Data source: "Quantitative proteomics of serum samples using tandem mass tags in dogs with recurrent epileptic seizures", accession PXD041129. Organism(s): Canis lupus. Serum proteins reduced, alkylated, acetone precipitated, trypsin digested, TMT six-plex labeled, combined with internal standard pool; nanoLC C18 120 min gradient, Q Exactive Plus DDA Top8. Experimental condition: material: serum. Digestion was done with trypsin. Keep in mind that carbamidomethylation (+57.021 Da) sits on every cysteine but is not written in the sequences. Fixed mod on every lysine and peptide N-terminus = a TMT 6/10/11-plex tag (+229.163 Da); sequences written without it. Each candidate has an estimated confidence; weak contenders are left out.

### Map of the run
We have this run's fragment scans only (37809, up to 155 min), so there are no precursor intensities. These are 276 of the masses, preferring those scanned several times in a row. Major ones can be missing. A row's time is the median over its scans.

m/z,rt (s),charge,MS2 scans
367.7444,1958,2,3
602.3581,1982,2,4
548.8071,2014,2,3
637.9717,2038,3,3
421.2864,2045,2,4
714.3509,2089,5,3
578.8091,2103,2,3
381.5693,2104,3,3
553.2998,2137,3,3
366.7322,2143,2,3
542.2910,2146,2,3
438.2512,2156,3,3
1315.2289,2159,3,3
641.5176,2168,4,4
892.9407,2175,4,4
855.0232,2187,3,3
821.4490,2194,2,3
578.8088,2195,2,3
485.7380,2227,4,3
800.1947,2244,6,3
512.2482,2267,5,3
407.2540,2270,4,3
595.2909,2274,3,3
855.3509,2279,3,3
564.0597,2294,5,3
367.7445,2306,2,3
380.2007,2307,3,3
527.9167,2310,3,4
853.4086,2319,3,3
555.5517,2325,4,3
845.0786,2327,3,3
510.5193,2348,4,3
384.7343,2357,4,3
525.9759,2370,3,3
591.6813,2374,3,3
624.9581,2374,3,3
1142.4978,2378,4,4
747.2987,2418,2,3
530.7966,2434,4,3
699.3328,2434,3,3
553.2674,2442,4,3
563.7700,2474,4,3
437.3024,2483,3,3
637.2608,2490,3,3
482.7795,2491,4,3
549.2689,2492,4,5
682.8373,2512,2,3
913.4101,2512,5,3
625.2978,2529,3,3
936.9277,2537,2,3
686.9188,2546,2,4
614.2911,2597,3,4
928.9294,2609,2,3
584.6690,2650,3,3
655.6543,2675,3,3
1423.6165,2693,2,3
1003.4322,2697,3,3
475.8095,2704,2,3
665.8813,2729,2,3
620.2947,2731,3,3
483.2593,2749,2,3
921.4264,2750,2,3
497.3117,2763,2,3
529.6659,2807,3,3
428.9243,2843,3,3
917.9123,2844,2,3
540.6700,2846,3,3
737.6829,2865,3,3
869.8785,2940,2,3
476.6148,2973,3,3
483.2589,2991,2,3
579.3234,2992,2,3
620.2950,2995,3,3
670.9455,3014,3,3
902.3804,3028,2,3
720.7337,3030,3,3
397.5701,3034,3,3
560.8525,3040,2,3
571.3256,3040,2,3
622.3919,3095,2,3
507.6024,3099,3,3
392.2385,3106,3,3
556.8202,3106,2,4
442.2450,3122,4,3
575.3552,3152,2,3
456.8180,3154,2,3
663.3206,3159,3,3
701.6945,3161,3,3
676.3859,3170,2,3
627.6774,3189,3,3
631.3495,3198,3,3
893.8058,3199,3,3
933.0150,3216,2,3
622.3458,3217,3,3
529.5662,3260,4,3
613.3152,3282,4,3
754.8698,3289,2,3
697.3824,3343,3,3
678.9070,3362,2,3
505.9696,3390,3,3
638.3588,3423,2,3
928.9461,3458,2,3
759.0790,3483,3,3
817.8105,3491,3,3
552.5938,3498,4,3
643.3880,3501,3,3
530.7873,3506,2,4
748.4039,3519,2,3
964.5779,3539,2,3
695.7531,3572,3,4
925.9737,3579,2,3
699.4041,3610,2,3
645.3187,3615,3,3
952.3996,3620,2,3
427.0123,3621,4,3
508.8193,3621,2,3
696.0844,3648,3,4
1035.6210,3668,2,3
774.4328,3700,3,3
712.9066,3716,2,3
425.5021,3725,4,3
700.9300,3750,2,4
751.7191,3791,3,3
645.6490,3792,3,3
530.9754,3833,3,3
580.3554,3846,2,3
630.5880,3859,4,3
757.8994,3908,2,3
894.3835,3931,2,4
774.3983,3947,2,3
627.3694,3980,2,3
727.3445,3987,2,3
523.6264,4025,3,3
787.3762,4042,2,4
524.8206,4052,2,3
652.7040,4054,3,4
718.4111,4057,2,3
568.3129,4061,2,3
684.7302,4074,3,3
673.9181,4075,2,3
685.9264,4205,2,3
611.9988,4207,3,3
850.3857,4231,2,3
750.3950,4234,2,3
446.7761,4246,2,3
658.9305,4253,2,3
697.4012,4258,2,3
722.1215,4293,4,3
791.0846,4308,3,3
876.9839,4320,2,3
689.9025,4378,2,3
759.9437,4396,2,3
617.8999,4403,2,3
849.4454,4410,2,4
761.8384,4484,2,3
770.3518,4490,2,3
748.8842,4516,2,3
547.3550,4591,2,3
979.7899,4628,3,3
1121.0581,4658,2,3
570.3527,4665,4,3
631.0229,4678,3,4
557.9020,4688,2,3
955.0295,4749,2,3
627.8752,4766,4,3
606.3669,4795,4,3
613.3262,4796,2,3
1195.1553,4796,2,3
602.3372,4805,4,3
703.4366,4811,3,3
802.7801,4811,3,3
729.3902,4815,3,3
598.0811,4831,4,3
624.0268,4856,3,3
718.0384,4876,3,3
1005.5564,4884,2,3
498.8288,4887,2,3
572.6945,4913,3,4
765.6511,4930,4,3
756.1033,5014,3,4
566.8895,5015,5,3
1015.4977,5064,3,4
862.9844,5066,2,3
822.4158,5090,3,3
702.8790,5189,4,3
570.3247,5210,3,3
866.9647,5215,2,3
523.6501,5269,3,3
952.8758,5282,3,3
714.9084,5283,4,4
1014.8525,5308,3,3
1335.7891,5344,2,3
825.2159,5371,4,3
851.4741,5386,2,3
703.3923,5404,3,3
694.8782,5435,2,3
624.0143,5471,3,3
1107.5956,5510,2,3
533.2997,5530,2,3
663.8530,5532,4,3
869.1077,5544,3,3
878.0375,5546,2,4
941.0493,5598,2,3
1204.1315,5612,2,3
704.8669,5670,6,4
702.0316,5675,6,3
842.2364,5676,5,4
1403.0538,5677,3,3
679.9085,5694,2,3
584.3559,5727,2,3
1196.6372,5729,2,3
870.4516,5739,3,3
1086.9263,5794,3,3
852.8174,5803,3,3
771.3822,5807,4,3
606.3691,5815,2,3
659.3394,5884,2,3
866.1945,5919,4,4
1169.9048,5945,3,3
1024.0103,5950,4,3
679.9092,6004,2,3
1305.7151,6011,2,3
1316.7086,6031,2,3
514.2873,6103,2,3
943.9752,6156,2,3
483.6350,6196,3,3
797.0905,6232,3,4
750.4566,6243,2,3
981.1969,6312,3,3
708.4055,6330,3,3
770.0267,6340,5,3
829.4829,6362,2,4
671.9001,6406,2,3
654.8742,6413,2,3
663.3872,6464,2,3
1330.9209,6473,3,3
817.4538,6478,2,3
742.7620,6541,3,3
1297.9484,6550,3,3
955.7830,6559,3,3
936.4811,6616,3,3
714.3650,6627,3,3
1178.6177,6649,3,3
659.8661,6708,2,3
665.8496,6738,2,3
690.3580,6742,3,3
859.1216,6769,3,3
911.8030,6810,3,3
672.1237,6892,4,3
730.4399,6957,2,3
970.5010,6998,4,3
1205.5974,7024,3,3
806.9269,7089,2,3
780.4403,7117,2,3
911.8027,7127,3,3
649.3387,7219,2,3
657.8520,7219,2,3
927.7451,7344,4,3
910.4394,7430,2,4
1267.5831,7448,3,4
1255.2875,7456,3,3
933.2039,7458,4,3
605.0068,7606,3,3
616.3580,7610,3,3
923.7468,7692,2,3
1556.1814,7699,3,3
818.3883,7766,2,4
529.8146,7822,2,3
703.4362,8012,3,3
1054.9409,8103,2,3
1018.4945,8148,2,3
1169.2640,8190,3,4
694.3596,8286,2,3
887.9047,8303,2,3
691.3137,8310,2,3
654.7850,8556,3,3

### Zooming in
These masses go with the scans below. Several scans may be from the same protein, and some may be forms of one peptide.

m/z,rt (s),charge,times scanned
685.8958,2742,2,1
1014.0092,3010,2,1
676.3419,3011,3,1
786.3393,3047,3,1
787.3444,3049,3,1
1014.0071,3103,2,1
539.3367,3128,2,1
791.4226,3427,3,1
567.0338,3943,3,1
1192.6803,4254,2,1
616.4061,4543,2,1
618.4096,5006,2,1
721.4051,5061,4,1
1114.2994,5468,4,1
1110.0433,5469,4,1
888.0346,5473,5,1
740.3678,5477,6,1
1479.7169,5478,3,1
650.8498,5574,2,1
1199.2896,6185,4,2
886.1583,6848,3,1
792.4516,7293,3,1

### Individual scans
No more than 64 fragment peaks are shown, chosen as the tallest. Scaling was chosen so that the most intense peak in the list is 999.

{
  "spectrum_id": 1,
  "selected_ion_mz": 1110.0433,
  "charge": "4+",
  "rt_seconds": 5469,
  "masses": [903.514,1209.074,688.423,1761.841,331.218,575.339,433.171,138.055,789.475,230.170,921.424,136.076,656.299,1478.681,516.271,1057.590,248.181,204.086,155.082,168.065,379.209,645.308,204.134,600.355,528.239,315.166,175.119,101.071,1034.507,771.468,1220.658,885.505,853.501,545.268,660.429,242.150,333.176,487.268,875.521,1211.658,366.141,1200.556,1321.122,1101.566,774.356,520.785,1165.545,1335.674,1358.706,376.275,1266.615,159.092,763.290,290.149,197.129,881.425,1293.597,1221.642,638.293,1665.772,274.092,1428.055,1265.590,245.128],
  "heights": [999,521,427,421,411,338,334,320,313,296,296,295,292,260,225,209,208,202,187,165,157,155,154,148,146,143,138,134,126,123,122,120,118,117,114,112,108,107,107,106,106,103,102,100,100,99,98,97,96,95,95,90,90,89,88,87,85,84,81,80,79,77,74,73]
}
Fragment assignments: 175.119 = y1, 379.209 = y3, 516.271 = y4, 645.308 = y5, 774.356 = y6, 921.424 = y7, 1034.507 = y8, 1165.545 = y9, 1293.597 = y10, 1478.681 = y12, 1761.841 = y15, 881.425 = y15++, 1209.074 = y22++, 1265.590 = y23++, 331.218 = b1, 575.339 = b3, 688.423 = b4, 789.475 = b5, 903.514 = b6, 1057.590 = b8, 1220.658 = b9, 1335.674 = b10, 1665.772 = b14, 638.293 = y10-H2O++, 1200.556 = y22-NH3++, 1321.122 = y24-NH3++, 771.468 = b5-H2O, 885.505 = b6-H2O, 660.429 = a4, 875.521 = a6, 155.082 = int PG, 242.150 = int IQ, 245.128 = int PF, 433.171 = int PGYD, 528.239 = int PGTSGQ, 101.071 = Q immonium, 136.076 = Y immonium, 230.170 = tag ion
Peptide call: TPFITNPGYDTGN(deam)GIQLPGTSGQQPSVGQQMIFEEHGFR via the M+1 peak (confidence 85%)
Source protein: Fibronectin (FN1, A0A8C0T611)

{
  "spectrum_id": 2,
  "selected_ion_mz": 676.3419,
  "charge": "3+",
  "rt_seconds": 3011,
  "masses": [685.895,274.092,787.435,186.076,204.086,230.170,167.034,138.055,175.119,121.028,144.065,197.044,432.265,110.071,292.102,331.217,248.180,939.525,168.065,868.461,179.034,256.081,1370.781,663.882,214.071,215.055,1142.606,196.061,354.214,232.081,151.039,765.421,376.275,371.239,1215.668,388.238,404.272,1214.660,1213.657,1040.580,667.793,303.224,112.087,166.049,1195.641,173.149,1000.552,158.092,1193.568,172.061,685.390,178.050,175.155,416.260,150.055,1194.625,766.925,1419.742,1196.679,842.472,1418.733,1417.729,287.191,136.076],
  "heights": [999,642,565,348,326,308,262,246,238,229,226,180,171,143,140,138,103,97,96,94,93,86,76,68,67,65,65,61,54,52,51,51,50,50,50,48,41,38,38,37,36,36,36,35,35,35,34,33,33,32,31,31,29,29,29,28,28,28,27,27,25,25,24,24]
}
Fragment assignments: 175.119 = y1, 371.239 = y3, 842.472 = y8, 939.525 = y9, 1040.580 = y10, 331.217 = b1, 432.265 = b2, 1000.552 = b8, 1196.679 = b10, 158.092 = y1-NH3, 354.214 = y3-NH3, 303.224 = a1, 404.272 = a2, 138.055 = HexNAc fragment, 144.065 = HexNAc fragment, 168.065 = HexNAc-2H2O, 186.076 = HexNAc-H2O, 204.086 = HexNAc, 274.092 = NeuAc-H2O, 292.102 = NeuAc, 685.895 = Y0++, 787.435 = Y1++, 1370.781 = Y0, 112.087 = R-NH3 immonium, 230.170 = tag ion
Peptide call: TTPPTTATPVR, carrying O-linked sugar of composition HexNAc1Hex1NeuAc1 (+656.228 Da) at an undetermined site (confidence 90%)
Source protein: Fibronectin (FN1, A0A8C0T611)

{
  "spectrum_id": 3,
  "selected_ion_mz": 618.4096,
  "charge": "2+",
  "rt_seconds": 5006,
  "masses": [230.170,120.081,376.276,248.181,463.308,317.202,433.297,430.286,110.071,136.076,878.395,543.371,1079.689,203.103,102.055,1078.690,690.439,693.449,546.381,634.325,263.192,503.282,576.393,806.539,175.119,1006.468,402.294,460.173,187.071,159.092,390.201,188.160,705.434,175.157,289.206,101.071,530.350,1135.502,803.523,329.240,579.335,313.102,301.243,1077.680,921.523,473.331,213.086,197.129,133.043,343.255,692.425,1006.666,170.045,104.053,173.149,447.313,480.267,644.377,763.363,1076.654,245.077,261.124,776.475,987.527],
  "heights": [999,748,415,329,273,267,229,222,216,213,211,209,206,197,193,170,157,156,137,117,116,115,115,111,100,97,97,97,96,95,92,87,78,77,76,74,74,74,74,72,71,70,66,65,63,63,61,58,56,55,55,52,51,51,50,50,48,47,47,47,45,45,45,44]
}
Fragment assignments: 376.276 = y1, 433.297 = y2, 546.381 = y3, 693.449 = y4, 806.539 = y5, 317.202 = b1, 430.286 = b2, 543.371 = b3, 690.439 = b4, 803.523 = b5, 289.206 = a1, 402.294 = a2, 120.081 = F immonium, 230.170 = tag ion
Peptide call: SILFLGK (confidence 99%)
Source protein: Serpin family A member 4 (SERPINA4, A0A8C0QCK2)

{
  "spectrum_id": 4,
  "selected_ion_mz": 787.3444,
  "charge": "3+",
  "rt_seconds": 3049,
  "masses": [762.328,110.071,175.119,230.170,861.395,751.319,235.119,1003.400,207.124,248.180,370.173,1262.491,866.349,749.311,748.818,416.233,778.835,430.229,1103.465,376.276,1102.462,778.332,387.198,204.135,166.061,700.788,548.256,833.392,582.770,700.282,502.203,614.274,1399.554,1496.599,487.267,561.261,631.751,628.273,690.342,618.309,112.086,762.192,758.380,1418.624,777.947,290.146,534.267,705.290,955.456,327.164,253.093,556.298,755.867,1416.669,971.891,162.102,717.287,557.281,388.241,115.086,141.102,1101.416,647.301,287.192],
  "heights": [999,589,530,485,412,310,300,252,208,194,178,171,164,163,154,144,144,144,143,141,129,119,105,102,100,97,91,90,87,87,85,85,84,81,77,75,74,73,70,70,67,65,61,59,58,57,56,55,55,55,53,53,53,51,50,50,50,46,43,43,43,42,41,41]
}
Fragment assignments: 175.119 = y1, 290.146 = y2, 387.198 = y3, 534.267 = y4, 751.319 = y6, 866.349 = y7, 1003.400 = y8, 502.203 = y8++, 1102.462 = y9, 1262.491 = y10, 631.751 = y10++, 1399.554 = y11, 700.282 = y11++, 1496.599 = y12, 748.818 = y12++, 287.192 = b1, 416.233 = b2, 487.267 = b3, 647.301 = b4, 762.328 = b5, 861.395 = b6, 548.256 = b8++, 628.273 = b9++, 370.173 = y3-NH3, 388.241 = a2, 207.124 = int PH-CO, 235.119 = int PH, 253.093 = int HD, 110.071 = H immonium, 112.086 = R-NH3 immonium, 230.170 = tag ion, 700.788 = y11++ isotope, 1103.465 = y9 isotope
Peptide call: GEACDVPHCVHDCGFPDR via the M+3 peak (confidence 99%)
Source protein: Attractin (ATRN, A0A8C0RSH0)

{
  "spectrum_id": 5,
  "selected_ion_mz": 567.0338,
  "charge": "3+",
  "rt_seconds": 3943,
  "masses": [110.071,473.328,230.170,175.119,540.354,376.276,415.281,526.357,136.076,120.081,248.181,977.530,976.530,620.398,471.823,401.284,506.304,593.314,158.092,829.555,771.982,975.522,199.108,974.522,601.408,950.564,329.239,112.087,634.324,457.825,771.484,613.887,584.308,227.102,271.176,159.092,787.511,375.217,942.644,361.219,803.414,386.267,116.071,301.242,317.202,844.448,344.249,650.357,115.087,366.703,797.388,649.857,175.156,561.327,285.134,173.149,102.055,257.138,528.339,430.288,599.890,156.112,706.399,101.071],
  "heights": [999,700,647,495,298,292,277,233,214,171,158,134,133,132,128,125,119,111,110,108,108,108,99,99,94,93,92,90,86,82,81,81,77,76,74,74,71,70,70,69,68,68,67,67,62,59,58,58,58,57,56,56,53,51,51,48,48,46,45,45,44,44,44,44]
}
Fragment assignments: 376.276 = y1, 473.328 = y2, 620.398 = y3, 829.555 = b3, 415.281 = b3++, 942.644 = b4, 471.823 = b4++, 540.354 = b5++, 613.887 = b6++, 102.055 = E immonium, 110.071 = H immonium, 120.081 = F immonium, 230.170 = tag ion
Peptide call: KLELHFPK (confidence 95%)
Source protein: Serpin family A member 4 (SERPINA4, A0A8C0QCK2)

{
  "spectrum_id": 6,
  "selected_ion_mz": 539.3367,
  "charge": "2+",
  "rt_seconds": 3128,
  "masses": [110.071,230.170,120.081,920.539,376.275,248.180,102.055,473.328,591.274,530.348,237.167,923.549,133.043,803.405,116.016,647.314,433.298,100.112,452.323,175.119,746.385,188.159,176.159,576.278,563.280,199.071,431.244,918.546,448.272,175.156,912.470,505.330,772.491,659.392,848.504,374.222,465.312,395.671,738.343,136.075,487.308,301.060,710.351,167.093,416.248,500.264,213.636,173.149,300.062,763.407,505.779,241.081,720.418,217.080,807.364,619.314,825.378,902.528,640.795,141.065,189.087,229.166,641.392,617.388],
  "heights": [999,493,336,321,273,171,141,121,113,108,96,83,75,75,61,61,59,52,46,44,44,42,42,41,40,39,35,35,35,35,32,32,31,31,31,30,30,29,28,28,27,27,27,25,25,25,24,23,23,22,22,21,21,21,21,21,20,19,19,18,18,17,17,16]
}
Fragment assignments: 376.275 = y1, 433.298 = y2, 374.222 = b2, 487.308 = b3, 230.170 = tag ion
Peptide call: SGLSAGK (confidence 45%); else GSLSAGK (confidence 40%)
The evidence is split between these peptides.
Source protein: Methyl-CpG binding domain protein 2 (MBD2, A0A8C0RCV4), if the peptide is right

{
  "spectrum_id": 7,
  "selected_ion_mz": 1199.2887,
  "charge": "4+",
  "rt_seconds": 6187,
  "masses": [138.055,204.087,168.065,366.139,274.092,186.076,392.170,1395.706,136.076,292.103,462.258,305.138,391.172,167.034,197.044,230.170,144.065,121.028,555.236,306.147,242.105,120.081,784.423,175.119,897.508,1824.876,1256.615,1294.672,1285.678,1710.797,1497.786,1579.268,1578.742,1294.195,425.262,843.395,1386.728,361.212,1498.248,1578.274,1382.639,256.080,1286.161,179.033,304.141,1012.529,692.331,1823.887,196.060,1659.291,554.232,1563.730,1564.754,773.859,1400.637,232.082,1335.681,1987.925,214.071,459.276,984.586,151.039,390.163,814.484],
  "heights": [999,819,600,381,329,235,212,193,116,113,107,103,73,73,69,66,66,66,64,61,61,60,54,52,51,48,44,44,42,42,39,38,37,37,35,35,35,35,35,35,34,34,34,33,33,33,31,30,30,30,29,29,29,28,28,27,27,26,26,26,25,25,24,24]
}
Fragment assignments: nothing assigned
Peptide call: unknown

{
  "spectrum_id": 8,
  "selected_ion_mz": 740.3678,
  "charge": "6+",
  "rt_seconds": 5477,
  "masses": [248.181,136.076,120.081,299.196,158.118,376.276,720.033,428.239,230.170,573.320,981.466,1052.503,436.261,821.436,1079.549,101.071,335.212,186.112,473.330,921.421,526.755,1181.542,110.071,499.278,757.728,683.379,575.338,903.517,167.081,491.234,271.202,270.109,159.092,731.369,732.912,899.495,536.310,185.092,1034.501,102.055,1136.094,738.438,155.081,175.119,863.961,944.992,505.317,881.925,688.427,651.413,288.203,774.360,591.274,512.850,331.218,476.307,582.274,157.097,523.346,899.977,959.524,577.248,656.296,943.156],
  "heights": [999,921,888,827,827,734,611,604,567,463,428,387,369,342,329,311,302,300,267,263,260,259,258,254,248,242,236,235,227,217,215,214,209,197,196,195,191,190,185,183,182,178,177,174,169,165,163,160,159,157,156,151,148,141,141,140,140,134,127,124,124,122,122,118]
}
Fragment assignments: 175.119 = y1, 774.360 = y6, 921.421 = y7, 1034.501 = y8, 981.466 = y27+++, 331.218 = b1, 575.338 = b3, 688.427 = b4, 903.517 = b6, 101.071 = Q immonium, 102.055 = E immonium, 110.071 = H immonium, 120.081 = F immonium, 136.076 = Y immonium, 230.170 = tag ion
Peptide call: TPFITNPGYDTGNGIQLPGTSGQQPSVGQQMIFEEHGFR via the M+2 peak (confidence 40%); else TPFITNPGYDTGN(deam)GIQLPGTSGQQPSVGQQMIFEEHGFR via the M+1 peak (confidence 10%)
A deamidated peptide is hard to tell from a heavier isotope of the unmodified one.
Source protein: Fibronectin (FN1, A0A8C0T611), if the peptide is right

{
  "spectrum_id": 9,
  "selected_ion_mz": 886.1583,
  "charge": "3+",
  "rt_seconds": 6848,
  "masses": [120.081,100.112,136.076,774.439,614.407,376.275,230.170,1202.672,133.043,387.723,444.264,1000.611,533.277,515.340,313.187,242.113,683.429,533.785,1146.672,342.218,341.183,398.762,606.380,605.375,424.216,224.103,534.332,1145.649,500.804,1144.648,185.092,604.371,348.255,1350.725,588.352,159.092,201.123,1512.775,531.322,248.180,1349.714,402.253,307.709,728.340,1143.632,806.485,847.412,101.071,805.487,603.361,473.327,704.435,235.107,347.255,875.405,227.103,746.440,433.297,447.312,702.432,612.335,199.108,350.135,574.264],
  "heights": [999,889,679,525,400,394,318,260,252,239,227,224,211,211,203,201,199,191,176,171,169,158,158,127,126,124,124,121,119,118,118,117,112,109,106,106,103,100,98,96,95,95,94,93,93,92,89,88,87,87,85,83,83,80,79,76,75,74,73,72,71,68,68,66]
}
Fragment assignments: nothing assigned
Peptide call: unknown

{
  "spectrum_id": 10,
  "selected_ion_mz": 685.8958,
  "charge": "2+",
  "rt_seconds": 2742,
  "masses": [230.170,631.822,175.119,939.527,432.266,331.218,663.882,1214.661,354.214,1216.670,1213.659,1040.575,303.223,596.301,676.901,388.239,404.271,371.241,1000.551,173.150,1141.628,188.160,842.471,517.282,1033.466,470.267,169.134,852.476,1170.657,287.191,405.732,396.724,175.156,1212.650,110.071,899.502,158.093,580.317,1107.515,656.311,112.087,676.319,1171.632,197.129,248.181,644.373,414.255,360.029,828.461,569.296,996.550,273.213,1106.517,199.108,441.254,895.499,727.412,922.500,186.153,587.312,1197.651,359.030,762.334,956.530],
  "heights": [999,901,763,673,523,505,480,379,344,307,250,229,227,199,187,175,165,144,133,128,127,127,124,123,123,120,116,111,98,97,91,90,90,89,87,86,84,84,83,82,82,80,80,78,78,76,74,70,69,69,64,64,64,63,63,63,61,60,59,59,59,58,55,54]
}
Fragment assignments: 175.119 = y1, 371.241 = y3, 644.373 = y6, 842.471 = y8, 939.527 = y9, 470.267 = y9++, 1040.575 = y10, 331.218 = b1, 432.266 = b2, 727.412 = b5, 828.461 = b6, 899.502 = b7, 1000.551 = b8, 158.093 = y1-NH3, 354.214 = y3-NH3, 922.500 = y9-NH3, 414.255 = b2-H2O, 303.223 = a1, 404.271 = a2, 169.134 = int PV-CO, 197.129 = int PV, 199.108 = int TP, 569.296 = int PPTTAT, 112.087 = R-NH3 immonium, 230.170 = tag ion
Peptide call: TTPPTTATPVR (confidence 99%)
Source protein: Fibronectin (FN1, A0A8C0T611)

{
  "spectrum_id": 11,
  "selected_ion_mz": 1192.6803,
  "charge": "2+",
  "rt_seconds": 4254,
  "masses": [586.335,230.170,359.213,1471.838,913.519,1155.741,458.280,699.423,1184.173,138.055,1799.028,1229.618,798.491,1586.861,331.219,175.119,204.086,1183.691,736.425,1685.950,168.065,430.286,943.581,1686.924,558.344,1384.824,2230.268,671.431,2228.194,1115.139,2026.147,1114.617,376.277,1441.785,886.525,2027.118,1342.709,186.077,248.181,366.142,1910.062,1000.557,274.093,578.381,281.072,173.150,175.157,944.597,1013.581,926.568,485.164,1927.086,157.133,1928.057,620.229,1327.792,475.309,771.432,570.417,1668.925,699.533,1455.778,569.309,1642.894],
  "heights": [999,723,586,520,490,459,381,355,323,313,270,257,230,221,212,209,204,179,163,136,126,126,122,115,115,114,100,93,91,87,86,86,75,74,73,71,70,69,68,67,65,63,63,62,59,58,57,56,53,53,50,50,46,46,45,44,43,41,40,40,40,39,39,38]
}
Fragment assignments: 175.119 = y1, 943.581 = y7, 1155.741 = y9, 578.381 = y9++, 1327.792 = y11, 1384.824 = y12, 1471.838 = y13, 736.425 = y13++, 1586.861 = y14, 1685.950 = y15, 1927.086 = y17, 2026.147 = y18, 1013.581 = y18++, 359.213 = b1, 458.280 = b2, 586.335 = b3, 699.423 = b4, 798.491 = b5, 913.519 = b6, 1000.557 = b7, 1229.618 = b10, 1342.709 = b11, 1441.785 = b12, 1799.028 = b13, 926.568 = y7-NH3, 1668.925 = y15-NH3, 1910.062 = y17-NH3, 569.309 = b3-NH3, 331.219 = a1, 430.286 = a2, 558.344 = a3, 671.431 = a4, 1183.691 = p-H2O++, 1184.173 = p-NH3++, 570.417 = int LVK, 230.170 = tag ion
Peptide call: EVQLVDSGGDLVKPGGSLR (confidence 75%)

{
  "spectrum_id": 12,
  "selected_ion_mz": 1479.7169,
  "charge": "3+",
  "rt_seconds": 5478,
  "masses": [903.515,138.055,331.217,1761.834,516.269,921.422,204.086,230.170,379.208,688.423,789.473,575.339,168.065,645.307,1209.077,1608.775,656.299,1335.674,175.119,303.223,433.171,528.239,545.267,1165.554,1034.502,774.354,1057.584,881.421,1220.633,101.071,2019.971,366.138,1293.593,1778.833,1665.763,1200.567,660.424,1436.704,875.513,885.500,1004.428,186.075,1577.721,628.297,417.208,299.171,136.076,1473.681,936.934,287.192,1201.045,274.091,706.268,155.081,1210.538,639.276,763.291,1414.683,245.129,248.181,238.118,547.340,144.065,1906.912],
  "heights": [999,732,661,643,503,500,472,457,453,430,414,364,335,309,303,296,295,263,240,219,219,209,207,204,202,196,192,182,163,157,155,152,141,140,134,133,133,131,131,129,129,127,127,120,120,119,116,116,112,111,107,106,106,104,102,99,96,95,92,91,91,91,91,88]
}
Fragment assignments: 175.119 = y1, 379.208 = y3, 516.269 = y4, 645.307 = y5, 774.354 = y6, 921.422 = y7, 1034.502 = y8, 1165.554 = y9, 1293.593 = y10, 1761.834 = y15, 881.421 = y15++, 1209.077 = y22++, 1414.683 = y26++, 331.217 = b1, 575.339 = b3, 688.423 = b4, 789.473 = b5, 903.515 = b6, 1057.584 = b8, 1220.633 = b9, 1335.674 = b10, 1436.704 = b11, 1608.775 = b13, 1906.912 = b16, 936.934 = y16-NH3++, 1200.567 = y22-NH3++, 885.500 = b6-H2O, 303.223 = a1, 547.340 = a3, 660.424 = a4, 875.513 = a6, 155.081 = int PG, 245.129 = int PF, 299.171 = int GIQ, 433.171 = int PGYD, 528.239 = int PGTSGQ, 101.071 = Q immonium, 136.076 = Y immonium, 230.170 = tag ion
Peptide call: TPFITNPGYDTGN(deam)GIQLPGTSGQQPSVGQQMIFEEHGFR via the M+1 peak (confidence 90%)
Source protein: Fibronectin (FN1, A0A8C0T611)

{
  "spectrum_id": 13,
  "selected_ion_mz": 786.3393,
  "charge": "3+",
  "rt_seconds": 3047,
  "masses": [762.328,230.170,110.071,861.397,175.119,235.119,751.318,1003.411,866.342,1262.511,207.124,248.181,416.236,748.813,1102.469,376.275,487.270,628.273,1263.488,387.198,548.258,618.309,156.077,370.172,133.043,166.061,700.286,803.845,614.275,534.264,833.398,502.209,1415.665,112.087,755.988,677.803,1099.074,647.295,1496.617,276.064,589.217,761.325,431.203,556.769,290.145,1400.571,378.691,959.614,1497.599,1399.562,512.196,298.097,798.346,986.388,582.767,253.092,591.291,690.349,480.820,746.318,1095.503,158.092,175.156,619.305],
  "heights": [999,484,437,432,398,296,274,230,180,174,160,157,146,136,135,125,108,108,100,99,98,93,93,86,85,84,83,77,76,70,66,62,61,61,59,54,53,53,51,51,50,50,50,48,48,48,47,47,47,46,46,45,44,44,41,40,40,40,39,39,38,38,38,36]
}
Fragment assignments: 175.119 = y1, 290.145 = y2, 387.198 = y3, 534.264 = y4, 591.291 = y5, 751.318 = y6, 866.342 = y7, 1003.411 = y8, 502.209 = y8++, 1102.469 = y9, 1262.511 = y10, 1399.562 = y11, 700.286 = y11++, 1496.617 = y12, 748.813 = y12++, 798.346 = y13++, 416.236 = b2, 487.270 = b3, 647.295 = b4, 762.328 = b5, 861.397 = b6, 1095.503 = b8, 548.258 = b8++, 628.273 = b9++, 677.803 = b10++, 803.845 = b12++, 158.092 = y1-NH3, 370.172 = y3-NH3, 986.388 = y8-NH3, 619.305 = a4, 833.398 = a6, 207.124 = int PH-CO, 235.119 = int PH, 253.092 = int HD, 276.064 = int CD, 298.097 = int HC, 110.071 = H immonium, 112.087 = R-NH3 immonium, 133.043 = C(cam) immonium, 230.170 = tag ion, 1400.571 = y11 isotope
Peptide call: GEACDVPHCVHDCGFPDR (confidence 99%)
Source protein: Attractin (ATRN, A0A8C0RSH0)

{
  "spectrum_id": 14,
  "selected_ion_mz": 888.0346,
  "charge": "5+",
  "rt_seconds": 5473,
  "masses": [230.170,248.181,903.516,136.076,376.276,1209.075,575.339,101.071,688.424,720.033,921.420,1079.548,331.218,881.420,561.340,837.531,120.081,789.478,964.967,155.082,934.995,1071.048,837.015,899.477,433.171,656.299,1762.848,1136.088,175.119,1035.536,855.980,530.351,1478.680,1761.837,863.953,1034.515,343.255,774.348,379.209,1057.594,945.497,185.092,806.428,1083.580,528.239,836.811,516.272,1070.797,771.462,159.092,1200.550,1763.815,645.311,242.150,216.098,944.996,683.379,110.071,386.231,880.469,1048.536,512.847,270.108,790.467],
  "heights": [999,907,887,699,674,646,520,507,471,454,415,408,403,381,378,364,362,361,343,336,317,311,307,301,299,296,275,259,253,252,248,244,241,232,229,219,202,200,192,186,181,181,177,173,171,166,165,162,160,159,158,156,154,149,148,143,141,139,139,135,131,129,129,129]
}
Fragment assignments: 175.119 = y1, 379.209 = y3, 516.272 = y4, 645.311 = y5, 774.348 = y6, 921.420 = y7, 1034.515 = y8, 1478.680 = y12, 1761.837 = y15, 881.420 = y15++, 1209.075 = y22++, 331.218 = b1, 575.339 = b3, 688.424 = b4, 789.478 = b5, 903.516 = b6, 1057.594 = b8, 1200.550 = y22-NH3++, 771.462 = b5-H2O, 433.171 = int PGYD, 528.239 = int PGTSGQ, 101.071 = Q immonium, 110.071 = H immonium, 120.081 = F immonium, 136.076 = Y immonium, 230.170 = tag ion, 1762.848 = y15 isotope
Peptide call: TPFITNPGYDTGN(deam)GIQLPGTSGQQPSVGQQMIFEEHGFR (confidence 80%)
Source protein: Fibronectin (FN1, A0A8C0T611), if the peptide is right

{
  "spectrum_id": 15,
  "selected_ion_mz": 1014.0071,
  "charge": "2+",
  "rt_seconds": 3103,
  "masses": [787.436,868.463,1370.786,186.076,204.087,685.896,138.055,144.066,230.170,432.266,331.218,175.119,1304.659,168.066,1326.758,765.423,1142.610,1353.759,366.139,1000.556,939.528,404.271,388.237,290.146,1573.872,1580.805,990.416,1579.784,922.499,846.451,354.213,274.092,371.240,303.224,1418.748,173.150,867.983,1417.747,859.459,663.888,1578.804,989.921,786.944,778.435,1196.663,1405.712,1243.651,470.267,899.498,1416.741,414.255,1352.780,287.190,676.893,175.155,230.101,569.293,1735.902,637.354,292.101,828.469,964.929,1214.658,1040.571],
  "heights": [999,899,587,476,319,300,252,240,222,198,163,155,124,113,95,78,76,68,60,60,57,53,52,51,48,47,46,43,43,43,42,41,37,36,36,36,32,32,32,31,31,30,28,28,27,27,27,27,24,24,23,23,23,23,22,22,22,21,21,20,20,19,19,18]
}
Fragment assignments: 175.119 = y1, 371.240 = y3, 939.528 = y9, 470.267 = y9++, 1040.571 = y10, 331.218 = b1, 432.266 = b2, 828.469 = b6, 899.498 = b7, 1000.556 = b8, 1196.663 = b10, 354.213 = y3-NH3, 922.499 = y9-NH3, 414.255 = b2-H2O, 303.224 = a1, 404.271 = a2, 138.055 = HexNAc fragment, 144.066 = HexNAc fragment, 168.066 = HexNAc-2H2O, 186.076 = HexNAc-H2O, 204.087 = HexNAc, 274.092 = NeuAc-H2O, 292.101 = NeuAc, 366.139 = HexHexNAc, 685.896 = Y0++, 787.436 = Y1++, 1370.786 = Y0, 1573.872 = Y1, 569.293 = int PPTTAT, 230.170 = tag ion
Peptide call: TTPPTTATPVR + O-linked sugar of composition HexNAc1Hex1NeuAc1 (+656.228 Da) (site open) (confidence 90%)
Source protein: Fibronectin (FN1, A0A8C0T611)

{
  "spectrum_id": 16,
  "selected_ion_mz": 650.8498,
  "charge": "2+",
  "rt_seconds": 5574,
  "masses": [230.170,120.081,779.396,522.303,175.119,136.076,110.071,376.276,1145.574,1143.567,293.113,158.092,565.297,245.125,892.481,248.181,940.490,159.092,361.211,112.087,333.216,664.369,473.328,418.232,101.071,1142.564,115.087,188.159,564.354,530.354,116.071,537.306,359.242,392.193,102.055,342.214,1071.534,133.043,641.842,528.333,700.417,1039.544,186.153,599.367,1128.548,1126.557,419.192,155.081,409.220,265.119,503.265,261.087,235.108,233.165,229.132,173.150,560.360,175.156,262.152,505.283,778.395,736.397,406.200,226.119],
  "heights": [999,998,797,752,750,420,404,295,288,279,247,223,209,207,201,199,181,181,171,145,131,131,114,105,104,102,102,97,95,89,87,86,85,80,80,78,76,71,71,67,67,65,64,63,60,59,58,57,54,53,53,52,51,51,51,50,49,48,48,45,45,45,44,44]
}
Fragment assignments: 175.119 = y1, 262.152 = y2, 409.220 = y3, 522.303 = y4, 736.397 = y6, 940.490 = y8, 361.211 = b1, 418.232 = b2, 565.297 = b3, 664.369 = b4, 779.396 = b5, 892.481 = b6, 1039.544 = b7, 158.092 = y1-NH3, 245.125 = y2-NH3, 392.193 = y3-NH3, 333.216 = a1, 537.306 = a3, 641.842 = p-H2O++, 235.108 = int FS, 419.192 = int GFVD, 112.087 = R-NH3 immonium, 120.081 = F immonium, 230.170 = tag ion
Peptide call: MGFVDLFSR (confidence 99%)
Source protein: Serpin family A member 4 (SERPINA4, A0A8C0QCK2)

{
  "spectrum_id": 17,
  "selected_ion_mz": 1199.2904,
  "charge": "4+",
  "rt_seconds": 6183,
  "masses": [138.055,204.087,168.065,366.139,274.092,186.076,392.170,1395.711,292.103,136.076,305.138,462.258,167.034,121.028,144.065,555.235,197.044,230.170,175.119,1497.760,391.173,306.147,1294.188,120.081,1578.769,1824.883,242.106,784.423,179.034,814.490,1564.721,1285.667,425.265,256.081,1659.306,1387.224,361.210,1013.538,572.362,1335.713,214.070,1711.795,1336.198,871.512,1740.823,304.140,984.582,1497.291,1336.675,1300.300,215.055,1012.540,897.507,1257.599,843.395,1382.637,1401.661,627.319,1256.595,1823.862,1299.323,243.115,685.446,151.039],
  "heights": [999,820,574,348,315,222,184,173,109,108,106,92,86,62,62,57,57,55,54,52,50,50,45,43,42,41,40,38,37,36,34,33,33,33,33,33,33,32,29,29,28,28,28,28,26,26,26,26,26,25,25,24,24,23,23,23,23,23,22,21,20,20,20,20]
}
Fragment assignments: 175.119 = y1, 425.265 = y3, 627.319 = y5, 843.395 = y7, 572.362 = b3, 685.446 = b4, 814.490 = b5, 871.512 = b6, 984.582 = b7, 138.055 = HexNAc fragment, 144.065 = HexNAc fragment, 168.065 = HexNAc-2H2O, 186.076 = HexNAc-H2O, 204.087 = HexNAc, 274.092 = NeuAc-H2O, 292.103 = NeuAc, 366.139 = HexHexNAc, 1294.188 = Y0++, 1395.711 = Y1++, 1659.306 = Y4++, 120.081 = F immonium, 230.170 = tag ion
Peptide call: TQILEGLGFN(HexNAc4Hex5NeuAc2)LTEVSESDIHR via the M+2 peak (confidence 90%)
Source protein: Serpin family A member 4 (SERPINA4, A0A8C0QCK2)

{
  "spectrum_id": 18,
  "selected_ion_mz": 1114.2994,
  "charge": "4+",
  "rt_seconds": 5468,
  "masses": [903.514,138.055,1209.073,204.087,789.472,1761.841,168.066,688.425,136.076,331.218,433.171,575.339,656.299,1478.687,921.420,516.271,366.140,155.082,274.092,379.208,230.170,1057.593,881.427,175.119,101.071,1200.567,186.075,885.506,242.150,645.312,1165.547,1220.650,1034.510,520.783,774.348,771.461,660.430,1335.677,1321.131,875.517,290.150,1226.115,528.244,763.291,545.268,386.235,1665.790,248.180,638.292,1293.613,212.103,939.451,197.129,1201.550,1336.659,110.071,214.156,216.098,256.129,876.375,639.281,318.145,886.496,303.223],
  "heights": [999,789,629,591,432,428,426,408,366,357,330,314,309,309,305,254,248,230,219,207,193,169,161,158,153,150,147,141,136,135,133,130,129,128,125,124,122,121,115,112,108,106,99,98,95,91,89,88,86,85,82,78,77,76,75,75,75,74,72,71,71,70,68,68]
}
Fragment assignments: 175.119 = y1, 379.208 = y3, 516.271 = y4, 645.312 = y5, 774.348 = y6, 921.420 = y7, 1034.510 = y8, 1165.547 = y9, 1293.613 = y10, 1478.687 = y12, 1761.841 = y15, 881.427 = y15++, 331.218 = b1, 575.339 = b3, 688.425 = b4, 789.472 = b5, 903.514 = b6, 1057.593 = b8, 1220.650 = b9, 1335.677 = b10, 771.461 = b5-H2O, 885.506 = b6-H2O, 886.496 = b6-NH3, 303.223 = a1, 660.430 = a4, 875.517 = a6, 155.082 = int PG, 212.103 = int NP, 214.156 = int IQ-CO, 216.098 = int TN, 242.150 = int IQ, 318.145 = int PGY, 433.171 = int PGYD, 101.071 = Q immonium, 110.071 = H immonium, 136.076 = Y immonium, 230.170 = tag ion
Peptide call: TPFITNPGYDTGNGIQLP(ox)GTSGQQPSVGQQMIFEEHGFR via the M+3 peak (confidence 98%)
Source protein: Fibronectin (FN1, A0A8C0T611)

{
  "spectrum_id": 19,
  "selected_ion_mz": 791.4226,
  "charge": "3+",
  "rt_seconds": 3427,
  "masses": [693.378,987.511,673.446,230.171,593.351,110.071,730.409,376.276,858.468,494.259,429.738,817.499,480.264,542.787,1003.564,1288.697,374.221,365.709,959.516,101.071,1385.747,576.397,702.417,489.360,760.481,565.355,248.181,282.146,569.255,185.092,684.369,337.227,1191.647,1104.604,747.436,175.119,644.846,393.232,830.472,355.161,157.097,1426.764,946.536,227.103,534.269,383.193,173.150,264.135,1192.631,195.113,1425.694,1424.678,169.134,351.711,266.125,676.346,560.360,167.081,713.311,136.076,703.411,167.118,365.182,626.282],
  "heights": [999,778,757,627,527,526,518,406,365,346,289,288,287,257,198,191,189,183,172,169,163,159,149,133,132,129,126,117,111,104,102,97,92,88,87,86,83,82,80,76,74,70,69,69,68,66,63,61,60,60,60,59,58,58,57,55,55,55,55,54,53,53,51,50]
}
Fragment assignments: 376.276 = y1, 489.360 = y2, 576.397 = y3, 673.446 = y4, 337.227 = y4++, 760.481 = y5, 817.499 = y6, 946.536 = y7, 1003.564 = y8, 1104.604 = y9, 1191.647 = y10, 1288.697 = y11, 644.846 = y11++, 1385.747 = y12, 693.378 = y12++, 393.232 = b1, 480.264 = b2, 593.351 = b3, 730.409 = b4, 365.709 = b4++, 858.468 = b5, 429.738 = b5++, 987.511 = b6, 494.259 = b6++, 542.787 = b7++, 684.369 = y12-H2O++, 534.269 = b7-NH3++, 676.346 = b10-H2O++, 565.355 = a3, 702.417 = a4, 830.472 = a5, 959.516 = a6, 157.097 = int PS-CO, 167.081 = int PS-H2O, 167.118 = int PP-CO, 185.092 = int PS, 195.113 = int PP, 227.103 = int EP, 264.135 = int PPS-H2O, 266.125 = int HQ, 282.146 = int PPS, 355.161 = int QEP, 383.193 = int PPST, 569.255 = int PPSTGE, 101.071 = Q immonium, 110.071 = H immonium, 136.076 = Y immonium, 230.171 = tag ion
Peptide call: YSLHQEPPSTGEGSPSLK (confidence 99%)
Source protein: Serpin family A member 4 (SERPINA4, A0A8C0QCK2)

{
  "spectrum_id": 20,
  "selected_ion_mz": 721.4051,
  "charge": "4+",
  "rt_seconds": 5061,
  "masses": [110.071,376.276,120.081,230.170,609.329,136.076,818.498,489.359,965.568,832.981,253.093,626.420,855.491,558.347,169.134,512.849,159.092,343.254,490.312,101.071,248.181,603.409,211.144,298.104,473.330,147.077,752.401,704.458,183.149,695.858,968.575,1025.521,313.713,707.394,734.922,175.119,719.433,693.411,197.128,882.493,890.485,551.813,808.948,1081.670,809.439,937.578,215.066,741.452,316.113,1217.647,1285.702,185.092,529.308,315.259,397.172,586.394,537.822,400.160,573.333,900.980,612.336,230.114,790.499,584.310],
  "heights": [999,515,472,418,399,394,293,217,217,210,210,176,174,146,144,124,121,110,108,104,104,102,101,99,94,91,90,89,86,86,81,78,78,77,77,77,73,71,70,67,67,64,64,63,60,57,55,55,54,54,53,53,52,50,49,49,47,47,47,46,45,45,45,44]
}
Fragment assignments: 376.276 = y1, 489.359 = y2, 626.420 = y3, 313.713 = y3++, 741.452 = y4, 855.491 = y5, 968.575 = y6, 1081.670 = y7, 734.922 = y11++, 832.981 = y13++, 890.485 = y14++, 343.254 = b1, 603.409 = b3, 704.458 = b4, 818.498 = b5, 965.568 = b6, 551.813 = b7++, 1217.647 = b8, 609.329 = b8++, 707.394 = b10++, 900.980 = b14++, 315.259 = a1, 790.499 = a5, 937.578 = a6, 169.134 = int PV-CO, 197.128 = int PV, 230.114 = int TQ, 253.093 = int HD, 400.160 = int FHD, 101.071 = Q immonium, 110.071 = H immonium, 120.081 = F immonium, 230.170 = tag ion
Peptide call: LFLTNFHDPVGTTQLINDHIK via the M+1 peak (confidence 99%)
Source protein: Serpin family A member 4 (SERPINA4, A0A8C0QCK2)

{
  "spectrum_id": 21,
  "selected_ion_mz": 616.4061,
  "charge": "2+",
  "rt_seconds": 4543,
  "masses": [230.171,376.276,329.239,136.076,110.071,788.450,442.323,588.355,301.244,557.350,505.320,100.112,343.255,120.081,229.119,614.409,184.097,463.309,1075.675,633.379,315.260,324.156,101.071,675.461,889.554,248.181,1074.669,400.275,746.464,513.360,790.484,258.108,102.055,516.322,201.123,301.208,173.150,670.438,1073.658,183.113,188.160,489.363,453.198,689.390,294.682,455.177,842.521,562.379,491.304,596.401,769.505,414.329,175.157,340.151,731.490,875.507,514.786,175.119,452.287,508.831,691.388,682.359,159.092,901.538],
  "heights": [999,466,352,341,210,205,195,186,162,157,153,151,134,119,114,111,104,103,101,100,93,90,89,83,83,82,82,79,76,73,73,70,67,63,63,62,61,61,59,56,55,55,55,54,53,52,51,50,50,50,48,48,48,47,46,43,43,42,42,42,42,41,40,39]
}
Fragment assignments: 376.276 = y1, 463.309 = y2, 562.379 = y3, 675.461 = y4, 790.484 = y5, 889.554 = y6, 343.255 = b1, 442.323 = b2, 557.350 = b3, 670.438 = b4, 769.505 = b5, 315.260 = a1, 414.329 = a2, 230.171 = tag ion
Peptide call: IVDLVSK (confidence 99%)
Source protein: Serpin family A member 4 (SERPINA4, A0A8C0QCK2)

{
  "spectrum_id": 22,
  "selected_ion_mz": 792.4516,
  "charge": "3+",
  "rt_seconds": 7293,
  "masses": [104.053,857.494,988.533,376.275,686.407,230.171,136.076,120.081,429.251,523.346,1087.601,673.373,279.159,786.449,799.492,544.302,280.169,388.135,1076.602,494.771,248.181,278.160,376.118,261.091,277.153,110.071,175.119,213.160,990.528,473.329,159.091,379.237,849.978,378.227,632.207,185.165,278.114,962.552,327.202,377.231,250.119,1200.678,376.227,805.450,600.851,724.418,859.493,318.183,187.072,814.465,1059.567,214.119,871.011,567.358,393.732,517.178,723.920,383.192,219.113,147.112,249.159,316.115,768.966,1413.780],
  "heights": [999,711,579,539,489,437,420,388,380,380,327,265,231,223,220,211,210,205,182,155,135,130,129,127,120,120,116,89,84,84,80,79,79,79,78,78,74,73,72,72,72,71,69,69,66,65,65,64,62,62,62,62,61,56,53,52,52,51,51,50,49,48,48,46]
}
Fragment assignments: 376.275 = y1, 523.346 = y2, 686.407 = y3, 799.492 = y4, 962.552 = y5, 1076.602 = y6, 673.373 = b4, 786.449 = b5, 857.494 = b6, 988.533 = b7, 1087.601 = b8, 1200.678 = b9, 1413.780 = b11, 1059.567 = y6-NH3, 185.165 = int VL-CO, 213.160 = int VL, 214.119 = int VN, 249.159 = int YI-CO, 250.119 = int NY-CO, 277.153 = int YI, 278.114 = int NY, 327.202 = int LVN, 104.053 = M immonium, 120.081 = F immonium, 136.076 = Y immonium, 230.171 = tag ion
Peptide call: LNTDIAMVLVNYIYFK (confidence 99%)
Source protein: Serpin family A member 4 (SERPINA4, A0A8C0QCK2)

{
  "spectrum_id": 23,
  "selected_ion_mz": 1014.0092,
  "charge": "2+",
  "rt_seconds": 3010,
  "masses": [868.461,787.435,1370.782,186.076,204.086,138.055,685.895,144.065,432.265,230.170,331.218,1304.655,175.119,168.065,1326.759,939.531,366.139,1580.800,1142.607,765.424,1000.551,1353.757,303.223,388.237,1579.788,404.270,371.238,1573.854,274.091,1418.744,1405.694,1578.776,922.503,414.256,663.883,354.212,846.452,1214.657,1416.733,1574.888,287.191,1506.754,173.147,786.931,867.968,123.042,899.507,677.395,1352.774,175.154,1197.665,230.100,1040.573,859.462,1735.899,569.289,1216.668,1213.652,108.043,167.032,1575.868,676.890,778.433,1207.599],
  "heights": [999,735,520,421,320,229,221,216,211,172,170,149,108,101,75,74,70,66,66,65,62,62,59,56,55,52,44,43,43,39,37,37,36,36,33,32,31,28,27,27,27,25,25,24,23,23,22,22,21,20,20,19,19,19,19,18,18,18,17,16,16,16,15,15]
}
Fragment assignments: 175.119 = y1, 371.238 = y3, 939.531 = y9, 1040.573 = y10, 331.218 = b1, 432.265 = b2, 899.507 = b7, 1000.551 = b8, 354.212 = y3-NH3, 922.503 = y9-NH3, 414.256 = b2-H2O, 303.223 = a1, 404.270 = a2, 138.055 = HexNAc fragment, 144.065 = HexNAc fragment, 168.065 = HexNAc-2H2O, 186.076 = HexNAc-H2O, 204.086 = HexNAc, 274.091 = NeuAc-H2O, 366.139 = HexHexNAc, 685.895 = Y0++, 787.435 = Y1++, 1370.782 = Y0, 1573.854 = Y1, 569.289 = int PPTTAT, 230.170 = tag ion
Peptide call: TTPPTTATPVR with O-linked sugar of composition HexNAc1Hex1NeuAc1 (+656.228 Da) (unlocalised) (confidence 90%)
Source protein: Fibronectin (FN1, A0A8C0T611)

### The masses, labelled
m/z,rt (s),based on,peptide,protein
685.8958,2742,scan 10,TTPPTTATPVR,FN1
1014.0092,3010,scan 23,TTPPTTATPVR with O-linked sugar of composition HexNAc1Hex1NeuAc1 (+656.228 Da) (unlocalised),FN1
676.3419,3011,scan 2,TTPPTTATPVR with O-linked sugar of composition HexNAc1Hex1NeuAc1 (+656.228 Da) (unlocalised),FN1
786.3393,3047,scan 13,GEACDVPHCVHDCGFPDR,ATRN
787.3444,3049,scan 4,GEACDVPHCVHDCGFPDR via the M+3 peak,ATRN
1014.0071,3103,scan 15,TTPPTTATPVR with O-linked sugar of composition HexNAc1Hex1NeuAc1 (+656.228 Da) (unlocalised),FN1
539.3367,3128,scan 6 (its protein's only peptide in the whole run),SGLSAGK (only a guess),"MBD2, if the peptide is right (rests on one peptide)"
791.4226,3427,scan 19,YSLHQEPPSTGEGSPSLK,SERPINA4
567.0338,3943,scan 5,KLELHFPK,SERPINA4
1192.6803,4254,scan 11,EVQLVDSGGDLVKPGGSLR (uncertain),-
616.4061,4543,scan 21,IVDLVSK,SERPINA4
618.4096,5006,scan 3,SILFLGK,SERPINA4
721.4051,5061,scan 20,LFLTNFHDPVGTTQLINDHIK via the M+1 peak,SERPINA4
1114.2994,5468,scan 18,TPFITNPGYDTGNGIQLP(ox)GTSGQQPSVGQQMIFEEHGFR via the M+3 peak,FN1
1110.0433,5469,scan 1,TPFITNPGYDTGN(deam)GIQLPGTSGQQPSVGQQMIFEEHGFR via the M+1 peak,FN1
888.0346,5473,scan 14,TPFITNPGYDTGN(deam)GIQLPGTSGQQPSVGQQMIFEEHGFR (uncertain),"FN1, if the peptide is right"
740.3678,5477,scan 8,TPFITNPGYDTGNGIQLPGTSGQQPSVGQQMIFEEHGFR via the M+2 peak (only a guess),"FN1, if the peptide is right"
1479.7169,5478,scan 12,TPFITNPGYDTGN(deam)GIQLPGTSGQQPSVGQQMIFEEHGFR via the M+1 peak,FN1
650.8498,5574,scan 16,MGFVDLFSR,SERPINA4
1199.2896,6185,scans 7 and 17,TQILEGLGFN(HexNAc4Hex5NeuAc2)LTEVSESDIHR via the M+2 peak,SERPINA4
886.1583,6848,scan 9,unknown,-
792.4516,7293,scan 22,LNTDIAMVLVNYIYFK,SERPINA4

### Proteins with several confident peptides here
- Scans 1, 2, 10, 12, 15, 18 and 23: 2 peptides of Fibronectin (FN1, A0A8C0T611). These scans cover residues 1998-2036 and 2038-2048 of its 2609 residues. Scans 8 and 14 may belong here too.
- Scans 3, 5, 16, 17, 19, 20, 21 and 22: 8 peptides of Serpin family A member 4 (SERPINA4, A0A8C0QCK2). These scans cover residues 27-44, 93-113, 161-181, 188-210, 307-314, 330-338 and 408-414 of its 421 residues.